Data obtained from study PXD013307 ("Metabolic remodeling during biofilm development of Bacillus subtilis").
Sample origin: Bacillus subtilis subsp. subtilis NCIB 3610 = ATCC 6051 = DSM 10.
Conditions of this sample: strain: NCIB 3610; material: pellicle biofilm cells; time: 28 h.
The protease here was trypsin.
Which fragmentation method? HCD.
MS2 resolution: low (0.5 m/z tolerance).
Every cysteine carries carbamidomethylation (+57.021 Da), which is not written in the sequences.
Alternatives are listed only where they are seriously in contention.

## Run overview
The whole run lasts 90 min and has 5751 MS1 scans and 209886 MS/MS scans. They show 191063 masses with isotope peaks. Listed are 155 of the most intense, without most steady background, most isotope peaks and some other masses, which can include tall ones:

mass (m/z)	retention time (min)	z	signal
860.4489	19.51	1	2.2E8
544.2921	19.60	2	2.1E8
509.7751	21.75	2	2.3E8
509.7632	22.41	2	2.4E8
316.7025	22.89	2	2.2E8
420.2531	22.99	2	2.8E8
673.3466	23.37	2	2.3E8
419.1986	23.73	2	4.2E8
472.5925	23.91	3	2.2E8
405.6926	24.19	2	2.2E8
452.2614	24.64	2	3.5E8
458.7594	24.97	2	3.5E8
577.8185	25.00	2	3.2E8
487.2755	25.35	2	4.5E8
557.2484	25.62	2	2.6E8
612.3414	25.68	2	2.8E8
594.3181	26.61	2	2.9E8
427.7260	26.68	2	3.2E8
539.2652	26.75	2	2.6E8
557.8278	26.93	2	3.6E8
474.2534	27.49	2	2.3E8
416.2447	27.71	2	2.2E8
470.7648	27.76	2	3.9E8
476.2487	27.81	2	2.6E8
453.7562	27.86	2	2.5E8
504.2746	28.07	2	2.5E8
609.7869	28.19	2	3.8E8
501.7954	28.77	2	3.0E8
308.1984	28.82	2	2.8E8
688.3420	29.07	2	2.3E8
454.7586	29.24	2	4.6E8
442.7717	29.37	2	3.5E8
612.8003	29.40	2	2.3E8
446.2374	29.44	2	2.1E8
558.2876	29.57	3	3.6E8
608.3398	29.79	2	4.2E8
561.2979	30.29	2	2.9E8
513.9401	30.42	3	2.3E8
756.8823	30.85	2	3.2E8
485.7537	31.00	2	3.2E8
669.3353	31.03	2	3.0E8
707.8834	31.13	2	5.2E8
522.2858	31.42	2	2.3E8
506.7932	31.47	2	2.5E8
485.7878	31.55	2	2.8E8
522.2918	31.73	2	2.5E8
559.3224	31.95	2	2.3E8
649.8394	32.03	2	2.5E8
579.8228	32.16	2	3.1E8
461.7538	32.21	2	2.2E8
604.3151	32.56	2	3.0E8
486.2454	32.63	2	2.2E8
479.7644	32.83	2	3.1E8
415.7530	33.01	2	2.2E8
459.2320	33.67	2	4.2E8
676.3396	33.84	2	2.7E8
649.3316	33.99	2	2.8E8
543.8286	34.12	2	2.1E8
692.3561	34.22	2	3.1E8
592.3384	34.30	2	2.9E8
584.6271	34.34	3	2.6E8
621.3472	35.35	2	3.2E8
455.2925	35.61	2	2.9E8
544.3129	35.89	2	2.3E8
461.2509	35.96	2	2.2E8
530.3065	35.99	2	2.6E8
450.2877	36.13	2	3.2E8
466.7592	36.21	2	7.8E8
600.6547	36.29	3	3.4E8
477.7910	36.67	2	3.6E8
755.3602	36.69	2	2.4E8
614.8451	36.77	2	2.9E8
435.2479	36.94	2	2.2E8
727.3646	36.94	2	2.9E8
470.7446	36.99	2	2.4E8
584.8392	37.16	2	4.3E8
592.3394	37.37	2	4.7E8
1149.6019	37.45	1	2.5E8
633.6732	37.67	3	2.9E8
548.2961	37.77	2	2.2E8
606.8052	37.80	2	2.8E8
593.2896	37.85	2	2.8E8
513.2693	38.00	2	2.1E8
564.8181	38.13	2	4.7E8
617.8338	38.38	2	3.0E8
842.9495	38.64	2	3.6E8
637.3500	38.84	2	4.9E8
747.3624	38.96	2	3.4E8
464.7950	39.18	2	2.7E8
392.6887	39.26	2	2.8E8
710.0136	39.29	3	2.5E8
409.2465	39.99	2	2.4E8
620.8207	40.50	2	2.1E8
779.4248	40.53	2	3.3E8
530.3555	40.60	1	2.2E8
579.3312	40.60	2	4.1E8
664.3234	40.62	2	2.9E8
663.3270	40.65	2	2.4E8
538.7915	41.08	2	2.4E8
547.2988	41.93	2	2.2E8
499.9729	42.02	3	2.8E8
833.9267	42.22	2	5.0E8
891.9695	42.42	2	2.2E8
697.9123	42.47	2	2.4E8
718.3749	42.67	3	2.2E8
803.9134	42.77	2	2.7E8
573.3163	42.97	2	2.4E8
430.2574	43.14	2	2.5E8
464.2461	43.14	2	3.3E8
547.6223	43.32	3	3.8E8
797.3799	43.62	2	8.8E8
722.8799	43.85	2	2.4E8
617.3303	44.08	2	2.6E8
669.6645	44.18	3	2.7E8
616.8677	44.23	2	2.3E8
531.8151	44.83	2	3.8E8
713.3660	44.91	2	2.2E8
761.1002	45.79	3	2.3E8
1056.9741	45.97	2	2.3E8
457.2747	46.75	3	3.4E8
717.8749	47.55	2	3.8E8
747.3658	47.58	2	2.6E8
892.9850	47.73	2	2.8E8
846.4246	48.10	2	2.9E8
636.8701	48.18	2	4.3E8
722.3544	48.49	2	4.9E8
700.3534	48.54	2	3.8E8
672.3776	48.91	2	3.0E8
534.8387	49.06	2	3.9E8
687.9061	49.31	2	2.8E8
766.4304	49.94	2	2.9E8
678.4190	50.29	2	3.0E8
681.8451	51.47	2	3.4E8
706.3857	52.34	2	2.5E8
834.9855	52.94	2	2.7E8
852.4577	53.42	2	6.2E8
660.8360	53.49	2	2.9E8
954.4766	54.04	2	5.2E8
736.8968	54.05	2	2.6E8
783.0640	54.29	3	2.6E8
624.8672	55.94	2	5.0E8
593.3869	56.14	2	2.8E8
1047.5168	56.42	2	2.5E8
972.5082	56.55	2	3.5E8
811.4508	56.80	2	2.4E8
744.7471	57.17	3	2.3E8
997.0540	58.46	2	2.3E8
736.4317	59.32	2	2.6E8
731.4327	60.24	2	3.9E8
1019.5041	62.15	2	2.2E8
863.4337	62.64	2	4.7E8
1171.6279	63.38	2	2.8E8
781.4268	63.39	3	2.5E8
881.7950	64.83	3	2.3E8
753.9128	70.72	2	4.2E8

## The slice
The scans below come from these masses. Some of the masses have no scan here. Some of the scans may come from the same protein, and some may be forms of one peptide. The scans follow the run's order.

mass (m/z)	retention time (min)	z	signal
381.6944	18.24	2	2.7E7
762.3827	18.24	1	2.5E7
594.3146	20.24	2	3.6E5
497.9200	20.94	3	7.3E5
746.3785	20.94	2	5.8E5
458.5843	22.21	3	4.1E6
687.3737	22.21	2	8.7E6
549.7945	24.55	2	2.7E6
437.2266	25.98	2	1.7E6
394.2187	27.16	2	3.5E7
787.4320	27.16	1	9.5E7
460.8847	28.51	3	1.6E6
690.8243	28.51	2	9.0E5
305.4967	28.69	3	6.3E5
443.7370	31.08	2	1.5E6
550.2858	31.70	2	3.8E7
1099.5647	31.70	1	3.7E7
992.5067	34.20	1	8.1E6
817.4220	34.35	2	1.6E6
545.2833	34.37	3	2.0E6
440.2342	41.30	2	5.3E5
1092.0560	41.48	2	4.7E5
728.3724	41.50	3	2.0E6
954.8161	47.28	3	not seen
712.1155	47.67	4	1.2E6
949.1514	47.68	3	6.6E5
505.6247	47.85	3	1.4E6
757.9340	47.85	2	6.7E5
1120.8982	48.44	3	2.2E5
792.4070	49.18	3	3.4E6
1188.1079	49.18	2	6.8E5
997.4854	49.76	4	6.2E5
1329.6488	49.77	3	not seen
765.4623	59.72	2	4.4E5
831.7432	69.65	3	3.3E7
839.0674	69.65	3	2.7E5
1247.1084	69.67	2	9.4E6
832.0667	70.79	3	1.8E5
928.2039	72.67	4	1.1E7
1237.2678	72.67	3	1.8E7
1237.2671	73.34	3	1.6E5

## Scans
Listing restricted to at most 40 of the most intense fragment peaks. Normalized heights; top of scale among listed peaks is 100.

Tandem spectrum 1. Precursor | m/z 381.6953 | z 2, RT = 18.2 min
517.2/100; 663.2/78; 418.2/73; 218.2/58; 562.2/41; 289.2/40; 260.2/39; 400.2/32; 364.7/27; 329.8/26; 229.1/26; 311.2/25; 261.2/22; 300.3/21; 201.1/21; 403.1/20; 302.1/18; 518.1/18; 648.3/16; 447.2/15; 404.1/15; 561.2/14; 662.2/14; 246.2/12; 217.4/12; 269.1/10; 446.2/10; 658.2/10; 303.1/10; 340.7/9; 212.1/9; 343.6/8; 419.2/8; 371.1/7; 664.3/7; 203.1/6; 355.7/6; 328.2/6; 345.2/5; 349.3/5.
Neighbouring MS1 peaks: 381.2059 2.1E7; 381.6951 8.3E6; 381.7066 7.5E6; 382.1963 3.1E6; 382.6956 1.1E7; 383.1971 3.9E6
What it could be:
1. NMVEAAK | 98%
From: 5-methyltetrahydropteroyltriglutamate--homocysteine methyltransferase (metE, P80877)
Annotation: 289.2 = y3; 418.2 = y4; 517.2 = y5; 648.3 = y6; 246.2 = b2; 345.2 = b3; 229.1 = b2-NH3; 328.2 = b3-NH3; 218.2 = y2 or a2; 419.2 = y4 M+1; 518.1 = y5 M+1

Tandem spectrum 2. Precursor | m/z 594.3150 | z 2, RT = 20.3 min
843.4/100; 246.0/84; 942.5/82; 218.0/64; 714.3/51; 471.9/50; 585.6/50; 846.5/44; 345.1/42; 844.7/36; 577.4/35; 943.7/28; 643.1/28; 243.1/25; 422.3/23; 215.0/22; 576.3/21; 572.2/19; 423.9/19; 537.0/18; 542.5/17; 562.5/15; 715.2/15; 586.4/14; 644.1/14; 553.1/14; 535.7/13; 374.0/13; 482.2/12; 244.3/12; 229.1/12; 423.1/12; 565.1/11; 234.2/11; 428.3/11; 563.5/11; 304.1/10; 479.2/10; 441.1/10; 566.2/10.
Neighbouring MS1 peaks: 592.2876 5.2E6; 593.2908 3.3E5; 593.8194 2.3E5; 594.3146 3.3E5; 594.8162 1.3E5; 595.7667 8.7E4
Against scan 1, the neutral mass is about 425.24 Da heavier. Shared peaks include scan 1's b3. Shifted by that mass: that scan's y3 to 714.3 (y6 here), y4 to 843.4 (y7 here), y5 to 942.5 (y8 here).
What it could be:
1. NMVEAAK[+70.0419]QAR | 60%
From: 5-methyltetrahydropteroyltriglutamate--homocysteine methyltransferase (metE, P80877), if the peptide is right
Annotation: 374.0 = y3; 572.2 = y4; 714.3 = y6; 843.4 = y7; 422.3 = y7²⁺; 942.5 = y8; 345.1 = b3; 218.0 = a2; 229.1 = y2-NH3 or b2-NH3; 246.0 = b2 or y2; 471.9 = y8²⁺ or b8²⁺; 585.6 = p-H2O²⁺; 715.2 = y6 M+1; 943.7 = y8 M+1

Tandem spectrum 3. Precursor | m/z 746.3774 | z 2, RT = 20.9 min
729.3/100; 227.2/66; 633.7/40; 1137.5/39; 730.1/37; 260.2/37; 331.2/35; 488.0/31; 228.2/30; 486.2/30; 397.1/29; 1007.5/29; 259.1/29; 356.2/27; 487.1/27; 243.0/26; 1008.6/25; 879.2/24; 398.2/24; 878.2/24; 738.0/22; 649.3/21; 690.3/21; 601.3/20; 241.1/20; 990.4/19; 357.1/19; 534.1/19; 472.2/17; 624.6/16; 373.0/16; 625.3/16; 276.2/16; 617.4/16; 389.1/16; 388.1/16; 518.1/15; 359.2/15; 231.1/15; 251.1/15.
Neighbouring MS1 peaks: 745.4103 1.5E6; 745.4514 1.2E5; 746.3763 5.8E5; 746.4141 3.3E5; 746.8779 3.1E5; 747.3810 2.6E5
What it could be:
1. LLEEETENHHIK | 99%
From: Long-chain-fatty-acid--CoA ligase (lcfA, P94547)
Annotation: 260.2 = y2; 534.1 = y4; 389.1 = y6²⁺; 1007.5 = y8; 633.7 = y10²⁺; 227.2 = b2; 356.2 = b3; 990.4 = y8-NH3

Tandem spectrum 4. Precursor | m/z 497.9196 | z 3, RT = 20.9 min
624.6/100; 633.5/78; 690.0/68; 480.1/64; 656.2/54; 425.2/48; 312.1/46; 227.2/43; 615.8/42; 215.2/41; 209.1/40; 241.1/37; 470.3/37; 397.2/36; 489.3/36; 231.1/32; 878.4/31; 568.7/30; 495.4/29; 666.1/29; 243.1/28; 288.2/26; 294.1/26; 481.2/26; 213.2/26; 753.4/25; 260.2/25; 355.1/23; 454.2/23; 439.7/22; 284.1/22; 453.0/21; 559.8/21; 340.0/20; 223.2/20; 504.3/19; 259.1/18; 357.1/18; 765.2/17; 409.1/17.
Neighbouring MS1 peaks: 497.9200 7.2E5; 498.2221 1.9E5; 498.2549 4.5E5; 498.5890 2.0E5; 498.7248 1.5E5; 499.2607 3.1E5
Same neutral mass as scan 3, at another charge and at about the same time. The peaks in common include scan 3's b2, y2 and y10²⁺.
What it could be:
1. LLEEETENHHIK | 99%
From: Long-chain-fatty-acid--CoA ligase (lcfA, P94547)
Annotation: 260.2 = y2; 397.2 = y3; 878.4 = y7; 439.7 = y7²⁺; 504.3 = y8²⁺; 568.7 = y9²⁺; 633.5 = y10²⁺; 690.0 = y11²⁺; 227.2 = b2; 480.1 = b8²⁺; 495.4 = y8-H2O²⁺; 559.8 = y9-H2O²⁺; 209.1 = b2-H2O; 243.1 = y2-NH3 or b4²⁺

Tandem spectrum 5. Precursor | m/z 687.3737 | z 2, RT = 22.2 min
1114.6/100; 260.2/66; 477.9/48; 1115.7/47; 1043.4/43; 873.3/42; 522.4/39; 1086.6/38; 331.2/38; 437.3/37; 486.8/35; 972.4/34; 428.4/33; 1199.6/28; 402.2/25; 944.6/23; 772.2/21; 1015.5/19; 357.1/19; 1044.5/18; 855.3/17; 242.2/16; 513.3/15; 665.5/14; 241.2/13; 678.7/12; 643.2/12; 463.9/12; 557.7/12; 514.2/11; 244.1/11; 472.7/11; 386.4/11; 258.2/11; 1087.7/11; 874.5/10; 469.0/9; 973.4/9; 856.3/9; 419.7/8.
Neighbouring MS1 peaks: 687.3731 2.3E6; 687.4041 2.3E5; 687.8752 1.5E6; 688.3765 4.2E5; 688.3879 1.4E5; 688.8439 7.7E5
What it could be:
1. TRQQEETVAALK | 99%
From: 5-methyltetrahydropteroyltriglutamate--homocysteine methyltransferase (metE, P80877)
Annotation: 260.2 = y2; 331.2 = y3; 402.2 = y4; 258.2 = b2; 514.2 = b4; 643.2 = b5; 772.2 = b6; 873.3 = b7; 437.3 = b7²⁺; 972.4 = b8; 486.8 = b8²⁺; 1043.4 = b9; 522.4 = b9²⁺; 1114.6 = b10; 557.7 = b10²⁺; 357.1 = y7-H2O²⁺; 241.2 = b2-NH3; 855.3 = b7-H2O; 1015.5 = a9; 1199.6 = a11; 874.5 = b7 M+1; 973.4 = b8 M+1; 1044.5 = b9 M+1; 1115.7 = b10 M+1

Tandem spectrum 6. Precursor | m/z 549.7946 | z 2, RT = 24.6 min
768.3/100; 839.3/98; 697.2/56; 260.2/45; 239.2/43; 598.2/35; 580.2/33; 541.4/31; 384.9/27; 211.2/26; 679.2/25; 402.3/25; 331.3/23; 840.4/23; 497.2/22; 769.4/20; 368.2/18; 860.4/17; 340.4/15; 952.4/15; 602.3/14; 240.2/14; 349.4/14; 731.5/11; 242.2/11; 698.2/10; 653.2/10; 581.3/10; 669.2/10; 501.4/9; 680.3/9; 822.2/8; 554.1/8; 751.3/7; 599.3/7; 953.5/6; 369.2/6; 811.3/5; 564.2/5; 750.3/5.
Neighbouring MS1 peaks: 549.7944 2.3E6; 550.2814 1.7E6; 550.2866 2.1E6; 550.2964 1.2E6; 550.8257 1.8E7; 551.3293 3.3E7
Relative to scan 5, the neutral mass is about 275.16 Da lighter. Shared peaks include scan 5's y2, y3 and y4. Moved by the same mass: that scan's b5 to 368.2 (b3 here), b6 to 497.2 (b4 here), b7 to 598.2 (b5 here), b8 to 697.2 (b6 here), b9 to 768.3 (b7 here).
What it could be:
1. QQE[-18.0106]ETVAALK | 60%
2. QQEE[-18.0106]TVAALK | 25%
Same sequence; the site is what is uncertain.
From: 5-methyltetrahydropteroyltriglutamate--homocysteine methyltransferase (metE, P80877)
Annotation (first sequence): 260.2 = y2; 331.3 = y3; 402.3 = y4; 501.4 = y5; 602.3 = y6; 731.5 = y7; 368.2 = b3; 497.2 = b4; 598.2 = b5; 697.2 = b6; 768.3 = b7; 839.3 = b8; 952.4 = b9; 242.2 = y2-H2O; 239.2 = b2-H2O; 580.2 = b5-H2O; 679.2 = b6-H2O; 750.3 = b7-H2O; 751.3 = b7-NH3; 811.3 = a8; 369.2 = b3 M+1; 581.3 = b5-H2O M+1; 599.3 = b5 M+1; 698.2 = b6 M+1; 769.4 = b7 M+1; 840.4 = b8 M+1

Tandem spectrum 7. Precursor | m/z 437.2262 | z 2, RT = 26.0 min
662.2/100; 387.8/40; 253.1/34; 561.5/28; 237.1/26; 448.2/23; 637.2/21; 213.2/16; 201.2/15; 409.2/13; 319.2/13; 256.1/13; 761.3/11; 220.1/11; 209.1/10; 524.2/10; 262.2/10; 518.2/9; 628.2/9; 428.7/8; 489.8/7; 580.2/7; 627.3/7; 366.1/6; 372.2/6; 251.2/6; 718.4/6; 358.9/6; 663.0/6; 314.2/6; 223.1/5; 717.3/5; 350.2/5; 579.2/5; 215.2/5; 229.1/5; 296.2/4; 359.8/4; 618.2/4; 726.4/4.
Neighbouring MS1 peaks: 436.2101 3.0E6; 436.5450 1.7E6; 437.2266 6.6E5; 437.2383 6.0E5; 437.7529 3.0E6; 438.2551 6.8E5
What it could be:
1. VHIDFDK | 99%
From: Long-chain-fatty-acid--CoA ligase (lcfA, P94547)
Annotation: 262.2 = y2; 409.2 = y3; 524.2 = y4; 637.2 = y5; 319.2 = y5²⁺; 387.8 = y6²⁺; 237.1 = b2; 350.2 = b3; 209.1 = a2

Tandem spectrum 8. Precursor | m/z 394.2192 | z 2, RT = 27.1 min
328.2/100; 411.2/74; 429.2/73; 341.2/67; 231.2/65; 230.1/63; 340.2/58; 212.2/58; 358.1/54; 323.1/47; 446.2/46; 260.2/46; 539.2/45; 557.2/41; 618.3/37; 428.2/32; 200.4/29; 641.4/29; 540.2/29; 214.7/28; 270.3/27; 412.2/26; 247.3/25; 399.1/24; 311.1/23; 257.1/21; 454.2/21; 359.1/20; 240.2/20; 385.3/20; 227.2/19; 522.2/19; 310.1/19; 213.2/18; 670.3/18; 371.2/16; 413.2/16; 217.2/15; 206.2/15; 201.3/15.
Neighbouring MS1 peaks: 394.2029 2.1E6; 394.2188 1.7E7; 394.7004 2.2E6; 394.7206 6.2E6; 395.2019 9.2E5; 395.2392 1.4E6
What it could be:
1. AQQTQLV | 99%
From: 5-methyltetrahydropteroyltriglutamate--homocysteine methyltransferase (metE, P80877)
Annotation: 231.2 = y2; 328.2 = b3; 429.2 = b4; 557.2 = b5; 670.3 = b6; 341.2 = y3-H2O; 310.1 = b3-H2O; 311.1 = b3-NH3; 411.2 = b4-H2O; 385.3 = p-H2O²⁺

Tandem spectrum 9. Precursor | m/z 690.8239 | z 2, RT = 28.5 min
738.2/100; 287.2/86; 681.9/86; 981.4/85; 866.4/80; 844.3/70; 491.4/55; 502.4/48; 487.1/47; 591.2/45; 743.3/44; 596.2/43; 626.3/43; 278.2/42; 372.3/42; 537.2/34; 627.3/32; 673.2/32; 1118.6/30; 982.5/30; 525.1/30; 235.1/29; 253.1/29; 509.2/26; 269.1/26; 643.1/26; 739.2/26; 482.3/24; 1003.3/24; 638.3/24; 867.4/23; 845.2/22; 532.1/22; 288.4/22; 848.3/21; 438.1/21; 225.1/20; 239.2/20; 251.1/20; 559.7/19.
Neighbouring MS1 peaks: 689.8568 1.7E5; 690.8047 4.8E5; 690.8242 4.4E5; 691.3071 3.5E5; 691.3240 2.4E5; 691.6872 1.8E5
What it could be:
1. TANIHTFASCMK | 99%
From: Long-chain-fatty-acid--CoA ligase (lcfA, P94547)
Annotation: 278.2 = y2; 438.1 = y3; 525.1 = y4; 596.2 = y5; 743.3 = y6; 372.3 = y6²⁺; 844.3 = y7; 981.4 = y8; 491.4 = y8²⁺; 287.2 = b3; 537.2 = b5; 638.3 = b6; 482.3 = y8-H2O²⁺; 269.1 = b3-H2O; 509.2 = a5; 681.9 = p-H2O²⁺; 845.2 = y7 M+1; 982.5 = y8 M+1

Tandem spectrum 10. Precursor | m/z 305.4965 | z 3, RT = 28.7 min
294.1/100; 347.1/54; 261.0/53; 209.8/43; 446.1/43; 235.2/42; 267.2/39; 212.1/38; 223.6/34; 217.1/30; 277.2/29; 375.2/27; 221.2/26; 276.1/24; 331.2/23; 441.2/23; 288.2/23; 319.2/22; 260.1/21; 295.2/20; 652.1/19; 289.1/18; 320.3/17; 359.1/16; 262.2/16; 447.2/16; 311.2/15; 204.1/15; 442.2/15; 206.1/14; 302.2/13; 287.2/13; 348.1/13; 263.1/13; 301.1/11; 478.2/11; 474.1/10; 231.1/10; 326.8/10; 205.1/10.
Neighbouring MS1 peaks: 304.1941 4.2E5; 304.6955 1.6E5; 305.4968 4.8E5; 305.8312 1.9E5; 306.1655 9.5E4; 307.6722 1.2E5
What it could be: not identified

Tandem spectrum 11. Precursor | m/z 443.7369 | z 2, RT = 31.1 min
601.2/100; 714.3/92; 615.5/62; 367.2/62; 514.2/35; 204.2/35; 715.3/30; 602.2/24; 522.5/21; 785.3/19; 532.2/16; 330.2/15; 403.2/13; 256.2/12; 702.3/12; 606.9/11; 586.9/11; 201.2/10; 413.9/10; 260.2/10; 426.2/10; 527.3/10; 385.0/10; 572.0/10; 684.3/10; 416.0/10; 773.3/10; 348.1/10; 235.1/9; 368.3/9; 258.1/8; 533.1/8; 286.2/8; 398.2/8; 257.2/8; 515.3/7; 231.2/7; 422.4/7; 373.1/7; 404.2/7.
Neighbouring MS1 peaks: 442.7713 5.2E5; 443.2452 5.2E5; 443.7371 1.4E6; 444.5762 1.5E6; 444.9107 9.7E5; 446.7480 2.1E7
What it could be:
1. TAISFYGK | 99%
From: Long-chain-fatty-acid--CoA ligase (lcfA, P94547)
Annotation: 204.2 = y2; 367.2 = y3; 514.2 = y4; 601.2 = y5; 714.3 = y6; 785.3 = y7; 286.2 = b3; 373.1 = b4; 258.1 = a3; 368.3 = y3 M+1; 515.3 = y4 M+1; 602.2 = y5 M+1; 715.3 = y6 M+1

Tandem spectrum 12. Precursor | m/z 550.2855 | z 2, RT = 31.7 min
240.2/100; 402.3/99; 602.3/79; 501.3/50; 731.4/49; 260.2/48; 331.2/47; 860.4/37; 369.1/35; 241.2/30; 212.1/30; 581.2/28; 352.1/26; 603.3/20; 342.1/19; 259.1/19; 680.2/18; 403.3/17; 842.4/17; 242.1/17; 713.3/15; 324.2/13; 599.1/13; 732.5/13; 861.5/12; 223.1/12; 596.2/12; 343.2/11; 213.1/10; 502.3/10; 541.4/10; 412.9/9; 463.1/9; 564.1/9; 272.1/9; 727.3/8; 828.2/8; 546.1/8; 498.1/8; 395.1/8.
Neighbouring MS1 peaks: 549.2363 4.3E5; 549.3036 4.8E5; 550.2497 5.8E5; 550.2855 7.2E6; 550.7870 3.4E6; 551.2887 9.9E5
Against scan 5, the neutral mass is about 274.18 Da lighter. Shared peaks include scan 5's y2, y3 and y4. Shifted by that mass: that scan's b4 to 240.2 (b2 here), b5 to 369.1 (b3 here), b6 to 498.1 (b4 here), b7 to 599.1 (b5 here).
What it could be:
1. [-17.0265]-QQEETVAALK | 99%
From: 5-methyltetrahydropteroyltriglutamate--homocysteine methyltransferase (metE, P80877)
Annotation: 260.2 = y2; 331.2 = y3; 402.3 = y4; 501.3 = y5; 602.3 = y6; 731.4 = y7; 860.4 = y8; 240.2 = b2; 369.1 = b3; 498.1 = b4; 599.1 = b5; 713.3 = y7-H2O; 842.4 = y8-H2O; 223.1 = b2-NH3; 352.1 = b3-NH3; 581.2 = b5-H2O; 680.2 = b6-H2O; 212.1 = a2; 541.4 = p-H2O²⁺; 403.3 = y4 M+1; 502.3 = y5 M+1; 603.3 = y6 M+1; 732.5 = y7 M+1; 861.5 = y8 M+1

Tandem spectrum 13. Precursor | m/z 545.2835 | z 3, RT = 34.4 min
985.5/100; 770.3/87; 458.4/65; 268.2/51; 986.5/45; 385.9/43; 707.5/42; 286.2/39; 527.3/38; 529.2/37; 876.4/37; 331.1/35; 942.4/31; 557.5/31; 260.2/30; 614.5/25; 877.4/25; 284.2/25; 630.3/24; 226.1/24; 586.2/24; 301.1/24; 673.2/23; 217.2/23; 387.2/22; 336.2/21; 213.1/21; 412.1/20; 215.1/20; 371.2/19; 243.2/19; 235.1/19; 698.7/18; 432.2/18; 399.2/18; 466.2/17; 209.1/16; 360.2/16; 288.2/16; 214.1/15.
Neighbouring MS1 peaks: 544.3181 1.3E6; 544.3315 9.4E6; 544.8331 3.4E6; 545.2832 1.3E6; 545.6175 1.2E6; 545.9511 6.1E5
What it could be:
1. GYWNKPEETAAVLR | 99%
From: Long-chain-fatty-acid--CoA ligase (lcfA, P94547)
Annotation: 288.2 = y2; 387.2 = y3; 458.4 = y4; 529.2 = y5; 630.3 = y6; 985.5 = y9; 557.5 = y10²⁺; 614.5 = y11²⁺; 707.5 = y12²⁺; 371.2 = y7-H2O²⁺; 986.5 = y9 M+1

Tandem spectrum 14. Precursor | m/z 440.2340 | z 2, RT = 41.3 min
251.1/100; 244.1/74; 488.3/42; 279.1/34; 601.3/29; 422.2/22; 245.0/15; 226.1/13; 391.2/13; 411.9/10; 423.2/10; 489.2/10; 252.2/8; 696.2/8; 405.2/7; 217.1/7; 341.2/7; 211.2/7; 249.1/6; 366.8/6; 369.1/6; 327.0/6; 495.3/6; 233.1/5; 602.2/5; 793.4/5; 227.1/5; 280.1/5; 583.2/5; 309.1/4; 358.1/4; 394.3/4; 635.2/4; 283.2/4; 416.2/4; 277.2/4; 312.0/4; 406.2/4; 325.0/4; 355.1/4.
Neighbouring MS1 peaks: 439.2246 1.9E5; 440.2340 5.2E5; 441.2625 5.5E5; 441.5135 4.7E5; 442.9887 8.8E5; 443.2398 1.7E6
What it could be:
1. DYLPFPK | 99%
From: Long-chain-fatty-acid--CoA ligase (lcfA, P94547)
Annotation: 244.1 = y2; 391.2 = y3; 488.3 = y4; 601.3 = y5; 279.1 = b2; 226.1 = y2-H2O; 251.1 = a2; 602.2 = y5 M+1

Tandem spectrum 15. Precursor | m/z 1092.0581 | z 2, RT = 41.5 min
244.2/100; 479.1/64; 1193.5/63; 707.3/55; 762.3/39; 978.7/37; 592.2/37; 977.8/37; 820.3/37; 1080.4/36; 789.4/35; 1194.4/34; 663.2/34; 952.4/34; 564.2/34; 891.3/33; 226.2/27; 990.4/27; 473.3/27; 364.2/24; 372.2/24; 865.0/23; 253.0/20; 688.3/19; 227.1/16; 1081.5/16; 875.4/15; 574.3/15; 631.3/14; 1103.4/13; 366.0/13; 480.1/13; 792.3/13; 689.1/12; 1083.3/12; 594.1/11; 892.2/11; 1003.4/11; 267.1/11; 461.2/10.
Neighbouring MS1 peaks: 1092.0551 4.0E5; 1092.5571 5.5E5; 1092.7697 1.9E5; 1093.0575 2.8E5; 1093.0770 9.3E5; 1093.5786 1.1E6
What it could be:
1. IDPEHDIAVLQYTGGTTGAPK | 99%
From: Long-chain-fatty-acid--CoA ligase (lcfA, P94547)
Annotation: 244.2 = y2; 372.2 = y4; 473.3 = y5; 574.3 = y6; 631.3 = y7; 688.3 = y8; 789.4 = y9; 952.4 = y10; 1080.4 = y11; 1193.5 = y12; 865.0 = y17²⁺; 592.2 = b5; 707.3 = b6; 820.3 = b7; 891.3 = b8; 990.4 = b9; 1103.4 = b10; 226.2 = y2-H2O; 792.3 = a7; 1083.3 = p-H2O²⁺; 892.2 = b8 M+1; 1081.5 = y11 M+1; 1194.4 = y12 M+1

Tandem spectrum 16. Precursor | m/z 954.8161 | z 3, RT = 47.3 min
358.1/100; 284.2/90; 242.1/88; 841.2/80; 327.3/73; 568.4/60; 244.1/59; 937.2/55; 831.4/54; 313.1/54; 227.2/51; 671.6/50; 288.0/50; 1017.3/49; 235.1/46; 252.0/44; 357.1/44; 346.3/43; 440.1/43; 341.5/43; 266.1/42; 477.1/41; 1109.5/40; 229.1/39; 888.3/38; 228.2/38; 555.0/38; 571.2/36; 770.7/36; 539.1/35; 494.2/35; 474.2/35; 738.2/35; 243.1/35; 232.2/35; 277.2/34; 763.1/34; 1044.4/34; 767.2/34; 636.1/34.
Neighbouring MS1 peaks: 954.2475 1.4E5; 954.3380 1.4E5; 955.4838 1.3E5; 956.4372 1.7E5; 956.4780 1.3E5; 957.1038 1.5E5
What it could be:
1. M[+15.9949]QSQKPWLAEYPNDIPHELPLPNK selected as M+1 | 40%
2. M[+15.9949]Q[+0.9840]SQKPWLAEYPNDIPHELPLPNK | 5%
Either deamidation, or the instrument picked a heavier isotope.
From: Long-chain-fatty-acid--CoA ligase (lcfA, P94547), if the peptide is right
Annotation (first sequence): 358.1 = y3; 568.4 = y5; 1044.4 = y9; 888.3 = y15²⁺

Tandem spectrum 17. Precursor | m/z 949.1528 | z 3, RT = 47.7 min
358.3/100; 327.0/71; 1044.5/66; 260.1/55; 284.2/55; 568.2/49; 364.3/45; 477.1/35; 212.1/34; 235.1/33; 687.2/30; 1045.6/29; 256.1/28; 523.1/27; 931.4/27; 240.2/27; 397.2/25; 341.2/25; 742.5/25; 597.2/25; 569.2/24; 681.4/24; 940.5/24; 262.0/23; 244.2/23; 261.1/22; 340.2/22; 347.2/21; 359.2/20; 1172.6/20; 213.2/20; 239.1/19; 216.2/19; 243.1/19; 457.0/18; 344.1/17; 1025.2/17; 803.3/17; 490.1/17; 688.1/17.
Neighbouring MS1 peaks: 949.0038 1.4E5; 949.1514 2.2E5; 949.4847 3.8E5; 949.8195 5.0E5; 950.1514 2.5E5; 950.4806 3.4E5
What it could be:
1. MQSQKPWLAEYPNDIPHELPLPNK | 90%
From: Long-chain-fatty-acid--CoA ligase (lcfA, P94547)
Annotation: 261.1 = y2; 358.3 = y3; 568.2 = y5; 681.4 = y6; 1044.5 = y9; 742.5 = y13²⁺; 260.1 = b2; 347.2 = b3; 340.2 = y3-H2O; 243.1 = y2-H2O or b2-NH3; 341.2 = y6²⁺ or y3-NH3; 457.0 = b4-H2O or y12-H2O³⁺; 359.2 = y3 M+1; 569.2 = y5 M+1; 1045.6 = y9 M+1

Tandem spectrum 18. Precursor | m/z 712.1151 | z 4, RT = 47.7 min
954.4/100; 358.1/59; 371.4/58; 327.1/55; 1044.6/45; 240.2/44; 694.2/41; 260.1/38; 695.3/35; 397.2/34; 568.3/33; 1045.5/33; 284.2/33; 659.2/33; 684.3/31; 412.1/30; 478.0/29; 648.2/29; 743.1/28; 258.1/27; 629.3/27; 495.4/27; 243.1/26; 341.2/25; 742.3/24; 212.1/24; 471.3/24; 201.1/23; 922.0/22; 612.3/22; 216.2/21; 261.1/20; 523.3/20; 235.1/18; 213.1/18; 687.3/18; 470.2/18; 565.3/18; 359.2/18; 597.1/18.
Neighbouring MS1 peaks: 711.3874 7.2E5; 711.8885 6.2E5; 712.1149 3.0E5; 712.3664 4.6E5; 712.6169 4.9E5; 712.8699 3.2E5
Same neutral mass as scan 17, at another charge and at about the same time. Recurring here: scan 17's b2, y3, y5, y9 and y13²⁺.
What it could be:
1. MQSQKPWLAEYPNDIPHELPLPNK | 90%
From: Long-chain-fatty-acid--CoA ligase (lcfA, P94547)
Annotation: 358.1 = y3; 471.3 = y4; 568.3 = y5; 1044.6 = y9; 694.2 = y12²⁺; 742.3 = y13²⁺; 495.4 = y13³⁺; 260.1 = b2; 243.1 = y2-H2O or b2-NH3; 341.2 = y6²⁺ or y3-NH3; 359.2 = y3 M+1; 1045.5 = y9 M+1

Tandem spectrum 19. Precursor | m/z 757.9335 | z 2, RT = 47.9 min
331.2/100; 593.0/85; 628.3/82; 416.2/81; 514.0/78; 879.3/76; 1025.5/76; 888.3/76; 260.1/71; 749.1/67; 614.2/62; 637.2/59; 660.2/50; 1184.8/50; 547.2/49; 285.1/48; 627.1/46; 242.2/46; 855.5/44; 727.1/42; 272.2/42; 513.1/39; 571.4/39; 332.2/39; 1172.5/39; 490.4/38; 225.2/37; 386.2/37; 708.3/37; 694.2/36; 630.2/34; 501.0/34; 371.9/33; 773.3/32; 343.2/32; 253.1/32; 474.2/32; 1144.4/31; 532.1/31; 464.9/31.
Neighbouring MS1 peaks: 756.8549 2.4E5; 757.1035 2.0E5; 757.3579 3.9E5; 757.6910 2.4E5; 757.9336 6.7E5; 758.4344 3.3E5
What it could be:
1. KLTFHDILTDALK | 99%
From: Long-chain-fatty-acid--CoA ligase (lcfA, P94547)
Annotation: 260.1 = y2; 331.2 = y3; 547.2 = y5; 660.2 = y6; 773.3 = y7; 888.3 = y8; 1025.5 = y9; 513.1 = y9²⁺; 1172.5 = y10; 637.2 = y11²⁺; 242.2 = b2; 343.2 = b3; 627.1 = b5; 855.5 = b7; 749.1 = p-H2O²⁺

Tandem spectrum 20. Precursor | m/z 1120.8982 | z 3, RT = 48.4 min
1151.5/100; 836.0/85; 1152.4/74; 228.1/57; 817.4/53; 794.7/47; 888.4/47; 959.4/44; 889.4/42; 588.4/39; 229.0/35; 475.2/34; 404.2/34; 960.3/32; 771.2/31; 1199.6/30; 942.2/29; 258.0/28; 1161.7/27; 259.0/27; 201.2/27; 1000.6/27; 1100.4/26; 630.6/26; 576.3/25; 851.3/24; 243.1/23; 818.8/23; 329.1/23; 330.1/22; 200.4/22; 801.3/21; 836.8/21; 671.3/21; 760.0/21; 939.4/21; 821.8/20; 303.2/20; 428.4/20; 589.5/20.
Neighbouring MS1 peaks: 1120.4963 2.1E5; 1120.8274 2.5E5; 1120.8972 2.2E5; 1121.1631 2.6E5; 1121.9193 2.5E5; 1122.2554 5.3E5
What it could be:
1. EVEEALYEHEAIQEIVVAGVPDSYRGETVK selected as M+1 | 75%
From: Long-chain-fatty-acid--CoA ligase (lcfA, P94547), if the peptide is right
Annotation: 939.4 = y8; 1151.5 = y10; 576.3 = y10²⁺; 1199.6 = y22²⁺; 671.3 = b6; 1100.4 = b9; 771.2 = b13²⁺; 836.0 = b14²⁺; 942.2 = b16²⁺; 228.1 = y2-H2O; 329.1 = y3-H2O; 1152.4 = y10 M+1

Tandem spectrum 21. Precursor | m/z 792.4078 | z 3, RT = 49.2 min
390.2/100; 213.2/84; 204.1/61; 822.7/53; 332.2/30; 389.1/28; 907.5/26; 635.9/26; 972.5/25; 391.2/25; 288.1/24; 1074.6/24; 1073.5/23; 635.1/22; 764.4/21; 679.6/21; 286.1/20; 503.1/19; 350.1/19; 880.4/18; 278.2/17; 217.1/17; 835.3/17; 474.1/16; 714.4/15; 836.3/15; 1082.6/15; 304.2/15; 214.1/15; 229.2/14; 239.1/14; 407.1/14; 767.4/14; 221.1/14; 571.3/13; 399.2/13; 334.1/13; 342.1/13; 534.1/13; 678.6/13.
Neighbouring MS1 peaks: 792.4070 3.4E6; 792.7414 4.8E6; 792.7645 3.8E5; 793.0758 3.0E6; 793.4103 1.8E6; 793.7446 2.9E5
What it could be:
1. LVEGYGLSEASPVTHANFIWGK | 99%
From: Long-chain-fatty-acid--CoA ligase (lcfA, P94547)
Annotation: 204.1 = y2; 390.2 = y3; 503.1 = y4; 764.4 = y6; 972.5 = y8; 1073.5 = y9; 822.7 = y15²⁺; 907.5 = y17²⁺; 213.2 = b2; 342.1 = b3; 399.2 = b4; 678.6 = y12²⁺ or y19³⁺; 714.4 = y13²⁺ or b7-H2O; 391.2 = y3 M+1

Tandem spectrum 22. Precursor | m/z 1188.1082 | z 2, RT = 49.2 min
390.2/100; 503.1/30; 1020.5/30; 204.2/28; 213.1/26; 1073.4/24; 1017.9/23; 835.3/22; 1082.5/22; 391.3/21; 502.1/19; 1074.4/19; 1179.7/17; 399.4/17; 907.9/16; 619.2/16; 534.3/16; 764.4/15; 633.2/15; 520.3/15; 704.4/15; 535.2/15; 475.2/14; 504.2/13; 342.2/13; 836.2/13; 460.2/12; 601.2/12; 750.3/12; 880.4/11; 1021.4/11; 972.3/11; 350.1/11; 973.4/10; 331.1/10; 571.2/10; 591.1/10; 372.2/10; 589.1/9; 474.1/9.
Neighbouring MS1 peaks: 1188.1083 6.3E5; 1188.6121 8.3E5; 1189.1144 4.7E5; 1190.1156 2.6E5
The same neutral mass as scan 21, at another charge and at about the same time. Recurring here: scan 21's b3, b4, y2, y3, y4, y6, y8 and y9.
What it could be:
1. LVEGYGLSEASPVTHANFIWGK | 99%
From: Long-chain-fatty-acid--CoA ligase (lcfA, P94547)
Annotation: 204.2 = y2; 390.2 = y3; 503.1 = y4; 764.4 = y6; 835.3 = y7; 972.3 = y8; 1073.4 = y9; 213.1 = b2; 342.2 = b3; 399.4 = b4; 619.2 = b6; 372.2 = y3-H2O; 601.2 = b6-H2O; 534.3 = a5; 704.4 = a7; 391.3 = y3 M+1; 504.2 = y4 M+1; 836.2 = y7 M+1; 1074.4 = y9 M+1

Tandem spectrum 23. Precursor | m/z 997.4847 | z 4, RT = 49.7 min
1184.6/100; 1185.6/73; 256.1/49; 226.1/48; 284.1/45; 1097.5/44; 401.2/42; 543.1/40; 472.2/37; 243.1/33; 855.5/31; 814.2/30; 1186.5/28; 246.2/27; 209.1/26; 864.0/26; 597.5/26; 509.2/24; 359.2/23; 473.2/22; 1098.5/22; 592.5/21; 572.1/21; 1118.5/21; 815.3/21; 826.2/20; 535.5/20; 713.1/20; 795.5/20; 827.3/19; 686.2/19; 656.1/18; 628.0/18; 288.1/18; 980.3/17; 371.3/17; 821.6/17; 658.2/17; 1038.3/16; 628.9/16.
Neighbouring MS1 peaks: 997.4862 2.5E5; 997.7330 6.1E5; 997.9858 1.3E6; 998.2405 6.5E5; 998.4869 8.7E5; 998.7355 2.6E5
What it could be:
1. NKPGSIGCPWPSTDAAIYSEETGELAAPYEHGEIIVK | 90%
From: Long-chain-fatty-acid--CoA ligase (lcfA, P94547)
Annotation: 246.2 = y2; 359.2 = y3; 472.2 = y4; 795.5 = y7; 1184.6 = y10; 864.0 = y16²⁺; 1118.5 = y20²⁺; 243.1 = b2; 1097.5 = b10; 226.1 = b2-NH3; 1098.5 = b10 M+1; 1185.6 = y10 M+1

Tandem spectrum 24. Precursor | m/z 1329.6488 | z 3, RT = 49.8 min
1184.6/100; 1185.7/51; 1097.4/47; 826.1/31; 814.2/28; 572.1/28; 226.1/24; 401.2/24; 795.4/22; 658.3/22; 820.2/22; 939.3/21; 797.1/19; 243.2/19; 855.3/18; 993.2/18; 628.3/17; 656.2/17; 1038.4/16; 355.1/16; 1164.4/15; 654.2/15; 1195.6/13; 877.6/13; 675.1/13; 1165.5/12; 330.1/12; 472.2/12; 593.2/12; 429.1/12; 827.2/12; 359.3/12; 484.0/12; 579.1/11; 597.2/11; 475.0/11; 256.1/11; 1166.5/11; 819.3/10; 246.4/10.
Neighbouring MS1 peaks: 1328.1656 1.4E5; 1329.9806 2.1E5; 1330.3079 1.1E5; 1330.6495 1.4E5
The same neutral mass as scan 23, at another charge and at about the same time. Shared peaks include that scan's b2, b10, y3, y4, y7 and y10.
What it could be:
1. NKPGSIGCPWPSTDAAIYSEETGELAAPYEHGEIIVK | 90%
From: Long-chain-fatty-acid--CoA ligase (lcfA, P94547)
Annotation: 359.3 = y3; 472.2 = y4; 658.3 = y6; 795.4 = y7; 1184.6 = y10; 628.3 = y11²⁺; 243.2 = b2; 484.0 = b5; 597.2 = b6; 654.2 = b7; 814.2 = b8; 1097.4 = b10; 820.2 = b16²⁺; 579.1 = b6-H2O; 993.2 = y18²⁺ or b19-H2O²⁺; 1185.7 = y10 M+1

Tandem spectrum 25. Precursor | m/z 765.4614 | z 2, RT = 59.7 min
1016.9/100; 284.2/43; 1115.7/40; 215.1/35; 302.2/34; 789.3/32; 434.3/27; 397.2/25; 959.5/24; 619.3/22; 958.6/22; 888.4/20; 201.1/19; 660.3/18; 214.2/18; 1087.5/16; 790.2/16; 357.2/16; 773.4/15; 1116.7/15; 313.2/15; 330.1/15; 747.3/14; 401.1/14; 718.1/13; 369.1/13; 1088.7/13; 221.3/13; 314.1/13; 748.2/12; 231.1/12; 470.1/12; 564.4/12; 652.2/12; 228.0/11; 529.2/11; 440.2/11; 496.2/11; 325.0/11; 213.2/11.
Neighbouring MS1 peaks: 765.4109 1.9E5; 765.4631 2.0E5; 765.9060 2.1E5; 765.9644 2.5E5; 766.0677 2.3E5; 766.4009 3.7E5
What it could be:
1. TLSIVDQILITSVK | 99%
From: Long-chain-fatty-acid--CoA ligase (lcfA, P94547)
Annotation: 434.3 = y4; 660.3 = y6; 773.4 = y7; 1016.9 = y9; 1115.7 = y10; 215.1 = b2; 302.2 = b3; 284.2 = b3-H2O; 397.2 = b4-H2O; 496.2 = b5-H2O; 1116.7 = y10 M+1

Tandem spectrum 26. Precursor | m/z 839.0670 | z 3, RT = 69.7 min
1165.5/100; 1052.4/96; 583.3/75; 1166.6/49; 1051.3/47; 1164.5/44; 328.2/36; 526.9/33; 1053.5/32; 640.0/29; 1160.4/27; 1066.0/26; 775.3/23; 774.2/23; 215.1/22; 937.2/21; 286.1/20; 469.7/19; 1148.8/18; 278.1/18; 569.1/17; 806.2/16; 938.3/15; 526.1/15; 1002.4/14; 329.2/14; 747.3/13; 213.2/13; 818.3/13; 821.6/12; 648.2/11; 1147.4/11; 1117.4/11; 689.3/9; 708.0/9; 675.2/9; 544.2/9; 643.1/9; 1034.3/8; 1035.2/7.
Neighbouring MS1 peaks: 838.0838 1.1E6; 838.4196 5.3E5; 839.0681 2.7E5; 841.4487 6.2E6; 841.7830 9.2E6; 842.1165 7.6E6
What it could be:
1. VPSTEEMYNIIVDALAVCPTDR and a sodium ion in place of a proton (+21.982 Da), position not fixed by the fragments | 90%
From: 5-methyltetrahydropteroyltriglutamate--homocysteine methyltransferase (metE, P80877)
Annotation: 648.2 = y5; 747.3 = y6; 818.3 = y7; 1002.4 = y9; 1066.0 = y18²⁺; 1160.4 = y20²⁺; 643.1 = b6; 774.2 = b7; 1051.3 = b9; 526.1 = b9²⁺; 1164.5 = b10; 689.3 = b12²⁺; 1034.3 = b9-NH3; 1147.4 = b10-NH3; 937.2 = y16²⁺ or b8

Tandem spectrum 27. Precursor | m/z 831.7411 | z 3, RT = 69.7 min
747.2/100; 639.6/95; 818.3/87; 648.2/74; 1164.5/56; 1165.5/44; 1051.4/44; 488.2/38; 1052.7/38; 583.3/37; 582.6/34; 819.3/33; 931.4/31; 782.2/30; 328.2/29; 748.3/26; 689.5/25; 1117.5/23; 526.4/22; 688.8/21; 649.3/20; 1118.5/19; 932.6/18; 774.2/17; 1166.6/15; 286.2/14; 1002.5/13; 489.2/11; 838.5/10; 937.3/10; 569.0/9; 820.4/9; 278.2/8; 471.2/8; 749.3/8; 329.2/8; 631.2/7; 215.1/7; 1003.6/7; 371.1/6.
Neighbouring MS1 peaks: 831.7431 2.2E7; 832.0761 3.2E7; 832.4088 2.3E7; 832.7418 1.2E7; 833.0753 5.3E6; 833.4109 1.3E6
Compared with scan 26, the neutral mass is about 21.98 Da lighter. Shared peaks include scan 26's b7, b9, b9²⁺, b10, y5, y6, y7 and y9.
What it could be:
1. VPSTEEMYNIIVDALAVCPTDR | 99%
From: 5-methyltetrahydropteroyltriglutamate--homocysteine methyltransferase (metE, P80877)
Annotation: 488.2 = y4; 648.2 = y5; 747.2 = y6; 818.3 = y7; 931.4 = y8; 1002.5 = y9; 1117.5 = y10; 774.2 = b7; 937.3 = b8; 1051.4 = b9; 526.4 = b9²⁺; 1164.5 = b10; 639.6 = b11²⁺; 688.8 = b12²⁺; 782.2 = b14²⁺; 838.5 = b15²⁺; 471.2 = y4-NH3; 631.2 = y5-NH3; 489.2 = y4 M+1; 649.3 = y5 M+1; 748.3 = y6 M+1; 819.3 = y7 M+1; 932.6 = y8 M+1; 1118.5 = y10 M+1; 1165.5 = b10 M+1

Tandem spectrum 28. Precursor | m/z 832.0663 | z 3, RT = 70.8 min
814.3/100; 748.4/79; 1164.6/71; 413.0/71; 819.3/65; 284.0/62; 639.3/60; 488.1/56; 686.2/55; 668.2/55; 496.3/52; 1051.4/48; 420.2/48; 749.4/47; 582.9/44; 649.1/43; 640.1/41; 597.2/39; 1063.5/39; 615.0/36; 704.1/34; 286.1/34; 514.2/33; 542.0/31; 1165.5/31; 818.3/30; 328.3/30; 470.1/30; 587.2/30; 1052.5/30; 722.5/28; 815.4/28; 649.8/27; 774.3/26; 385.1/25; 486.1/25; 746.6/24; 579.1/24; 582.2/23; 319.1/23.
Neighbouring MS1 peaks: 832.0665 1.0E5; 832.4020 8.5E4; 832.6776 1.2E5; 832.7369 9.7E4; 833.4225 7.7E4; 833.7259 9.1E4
What it could be:
1. VPSTEEMYNIIVDALAVCPTDR[+0.9840] | 40%
From: 5-methyltetrahydropteroyltriglutamate--homocysteine methyltransferase (metE, P80877), if the peptide is right
Annotation: 649.1 = y5; 748.4 = y6; 819.3 = y7; 722.5 = y13²⁺; 284.0 = b3; 385.1 = b4; 514.2 = b5; 774.3 = b7; 1051.4 = b9; 639.3 = b11²⁺; 746.6 = b13²⁺; 749.4 = y6 M+1; 1052.5 = b9 M+1

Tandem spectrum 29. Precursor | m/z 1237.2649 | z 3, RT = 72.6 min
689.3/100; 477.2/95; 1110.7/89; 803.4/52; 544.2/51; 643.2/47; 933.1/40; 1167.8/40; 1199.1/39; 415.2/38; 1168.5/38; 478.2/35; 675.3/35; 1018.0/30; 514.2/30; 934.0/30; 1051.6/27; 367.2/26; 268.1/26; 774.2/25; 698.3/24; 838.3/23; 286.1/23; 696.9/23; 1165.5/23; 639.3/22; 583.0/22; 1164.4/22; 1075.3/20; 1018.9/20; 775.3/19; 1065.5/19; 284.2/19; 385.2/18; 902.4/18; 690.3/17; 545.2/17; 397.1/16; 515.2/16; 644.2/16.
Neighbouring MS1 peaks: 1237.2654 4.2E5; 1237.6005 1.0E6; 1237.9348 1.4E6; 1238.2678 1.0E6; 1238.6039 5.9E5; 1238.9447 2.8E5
Against scan 27, the neutral mass is about 1216.57 Da heavier. Recurring here: that scan's b7, b10 and b11²⁺.
What it could be:
1. VPSTEEMYNIIVDALAVCPTDRFWVNPDCGLK | 90%
From: 5-methyltetrahydropteroyltriglutamate--homocysteine methyltransferase (metE, P80877)
Annotation: 477.2 = y4; 689.3 = y6; 803.4 = y7; 902.4 = y8; 933.1 = y15²⁺; 1018.0 = y17²⁺; 1167.8 = y20²⁺; 284.2 = b3; 385.2 = b4; 514.2 = b5; 643.2 = b6; 774.2 = b7; 1164.4 = b10; 639.3 = b11²⁺; 367.2 = b4-H2O; 478.2 = y4 M+1; 644.2 = b6 M+1; 690.3 = y6 M+1

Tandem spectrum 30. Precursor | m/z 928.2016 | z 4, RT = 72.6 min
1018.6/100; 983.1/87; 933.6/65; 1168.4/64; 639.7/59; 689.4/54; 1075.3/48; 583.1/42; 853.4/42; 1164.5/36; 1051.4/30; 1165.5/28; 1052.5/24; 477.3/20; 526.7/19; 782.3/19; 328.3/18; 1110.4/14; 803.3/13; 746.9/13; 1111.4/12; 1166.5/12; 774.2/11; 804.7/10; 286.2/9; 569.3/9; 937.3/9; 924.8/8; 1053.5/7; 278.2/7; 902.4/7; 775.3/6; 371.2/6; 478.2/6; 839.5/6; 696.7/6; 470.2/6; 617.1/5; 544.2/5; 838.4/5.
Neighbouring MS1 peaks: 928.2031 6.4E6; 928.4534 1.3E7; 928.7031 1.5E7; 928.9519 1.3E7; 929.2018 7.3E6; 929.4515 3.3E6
The same neutral mass as scan 29, in a different charge state and at about the same time. The peaks in common include that scan's b7, b10, y4, y6, y7 and y8.
What it could be:
1. VPSTEEMYNIIVDALAVCPTDRFWVNPDCGLK | 90%
From: 5-methyltetrahydropteroyltriglutamate--homocysteine methyltransferase (metE, P80877)
Annotation: 477.3 = y4; 689.4 = y6; 803.3 = y7; 902.4 = y8; 1110.4 = y19²⁺; 774.2 = b7; 937.3 = b8; 1051.4 = b9; 1164.5 = b10; 838.4 = b15²⁺; 478.2 = y4 M+1; 775.3 = b7 M+1; 1052.5 = b9 M+1; 1165.5 = b10 M+1

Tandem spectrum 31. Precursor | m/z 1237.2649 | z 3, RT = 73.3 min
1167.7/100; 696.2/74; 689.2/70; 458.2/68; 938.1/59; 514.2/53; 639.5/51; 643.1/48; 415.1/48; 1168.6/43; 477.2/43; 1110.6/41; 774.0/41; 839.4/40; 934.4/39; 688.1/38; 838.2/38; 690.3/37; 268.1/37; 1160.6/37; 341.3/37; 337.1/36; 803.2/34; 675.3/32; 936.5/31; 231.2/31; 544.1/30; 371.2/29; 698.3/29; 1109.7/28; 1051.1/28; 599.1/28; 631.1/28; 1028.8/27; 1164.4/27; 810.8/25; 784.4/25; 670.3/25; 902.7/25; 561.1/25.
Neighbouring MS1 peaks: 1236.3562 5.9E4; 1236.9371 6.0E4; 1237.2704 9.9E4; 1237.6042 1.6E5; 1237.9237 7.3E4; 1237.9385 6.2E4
The same precursor as scan 29. The peaks in common include scan 29's b5, b6, b7, b10, y4, y6, y7 and y20²⁺.
What it could be:
1. VPSTEEMYNIIVDALAVCPTDRFWVNPDCGLK | 90%
From: 5-methyltetrahydropteroyltriglutamate--homocysteine methyltransferase (metE, P80877)
Annotation: 477.2 = y4; 689.2 = y6; 803.2 = y7; 696.2 = y11²⁺; 1167.7 = y20²⁺; 514.2 = b5; 643.1 = b6; 774.0 = b7; 1051.1 = b9; 1164.4 = b10; 690.3 = y6 M+1

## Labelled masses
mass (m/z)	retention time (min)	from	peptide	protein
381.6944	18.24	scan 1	NMVEAAK	metE
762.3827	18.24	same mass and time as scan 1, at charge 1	NMVEAAK	metE
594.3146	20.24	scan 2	NMVEAAK[+70.0419]QAR (uncertain)	metE, if the peptide is right
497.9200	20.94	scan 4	LLEEETENHHIK	lcfA
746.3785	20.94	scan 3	LLEEETENHHIK	lcfA
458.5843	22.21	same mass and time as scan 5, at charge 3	TRQQEETVAALK	metE
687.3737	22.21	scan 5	TRQQEETVAALK	metE
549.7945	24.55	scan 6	QQE[-18.0106]ETVAALK (site uncertain)	metE
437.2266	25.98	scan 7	VHIDFDK	lcfA
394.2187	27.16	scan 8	AQQTQLV	metE
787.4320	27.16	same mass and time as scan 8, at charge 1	AQQTQLV	metE
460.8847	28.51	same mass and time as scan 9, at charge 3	TANIHTFASCMK	lcfA
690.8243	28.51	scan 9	TANIHTFASCMK	lcfA
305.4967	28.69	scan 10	no label	-
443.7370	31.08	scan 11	TAISFYGK	lcfA
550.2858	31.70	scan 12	[-17.0265]-QQEETVAALK	metE
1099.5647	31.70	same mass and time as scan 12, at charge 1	[-17.0265]-QQEETVAALK	metE
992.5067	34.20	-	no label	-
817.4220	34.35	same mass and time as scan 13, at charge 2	GYWNKPEETAAVLR	lcfA
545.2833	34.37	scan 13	GYWNKPEETAAVLR	lcfA
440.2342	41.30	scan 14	DYLPFPK	lcfA
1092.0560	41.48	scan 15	IDPEHDIAVLQYTGGTTGAPK	lcfA
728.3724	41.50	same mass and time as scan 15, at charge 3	IDPEHDIAVLQYTGGTTGAPK	lcfA
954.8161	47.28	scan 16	M[+15.9949]QSQKPWLAEYPNDIPHELPLPNK selected as M+1 (only a guess)	lcfA, if the peptide is right
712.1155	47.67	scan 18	MQSQKPWLAEYPNDIPHELPLPNK	lcfA
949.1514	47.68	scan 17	MQSQKPWLAEYPNDIPHELPLPNK	lcfA
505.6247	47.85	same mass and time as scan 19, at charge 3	KLTFHDILTDALK	lcfA
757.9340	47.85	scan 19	KLTFHDILTDALK	lcfA
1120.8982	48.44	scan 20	EVEEALYEHEAIQEIVVAGVPDSYRGETVK selected as M+1 (uncertain)	lcfA, if the peptide is right
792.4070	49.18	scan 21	LVEGYGLSEASPVTHANFIWGK	lcfA
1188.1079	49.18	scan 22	LVEGYGLSEASPVTHANFIWGK	lcfA
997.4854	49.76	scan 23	NKPGSIGCPWPSTDAAIYSEETGELAAPYEHGEIIVK	lcfA
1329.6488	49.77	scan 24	NKPGSIGCPWPSTDAAIYSEETGELAAPYEHGEIIVK	lcfA
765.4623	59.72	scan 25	TLSIVDQILITSVK	lcfA
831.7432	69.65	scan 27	VPSTEEMYNIIVDALAVCPTDR	metE
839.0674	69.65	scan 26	VPSTEEMYNIIVDALAVCPTDR plus a sodium ion in place of a proton (+21.982 Da), site not determined	metE
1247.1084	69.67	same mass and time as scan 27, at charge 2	VPSTEEMYNIIVDALAVCPTDR	metE
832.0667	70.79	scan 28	VPSTEEMYNIIVDALAVCPTDR[+0.9840] (only a guess)	metE, if the peptide is right
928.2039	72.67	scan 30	VPSTEEMYNIIVDALAVCPTDRFWVNPDCGLK	metE
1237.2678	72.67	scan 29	VPSTEEMYNIIVDALAVCPTDRFWVNPDCGLK	metE
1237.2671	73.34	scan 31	VPSTEEMYNIIVDALAVCPTDRFWVNPDCGLK	metE

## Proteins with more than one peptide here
- Scans 1, 5, 6, 8, 12, 26, 27, 29, 30 and 31: 6 peptides of 5-methyltetrahydropteroyltriglutamate--homocysteine methyltransferase (metE, P80877). These scans cover residues 702-752 and 756-762 of its 762 residues. Scans 2 and 28 may belong here too.
- Scans 3, 4, 7, 9, 11, 13, 14, 15, 17, 18, 19, 21, 22, 23, 24 and 25: 12 peptides of Long-chain-fatty-acid--CoA ligase (lcfA, P94547). These scans cover residues 1-24, 41-61, 140-160, 172-190, 202-222, 351-409, 416-429 and 549-560 of its 560 residues. Scans 16 and 20 may belong here too.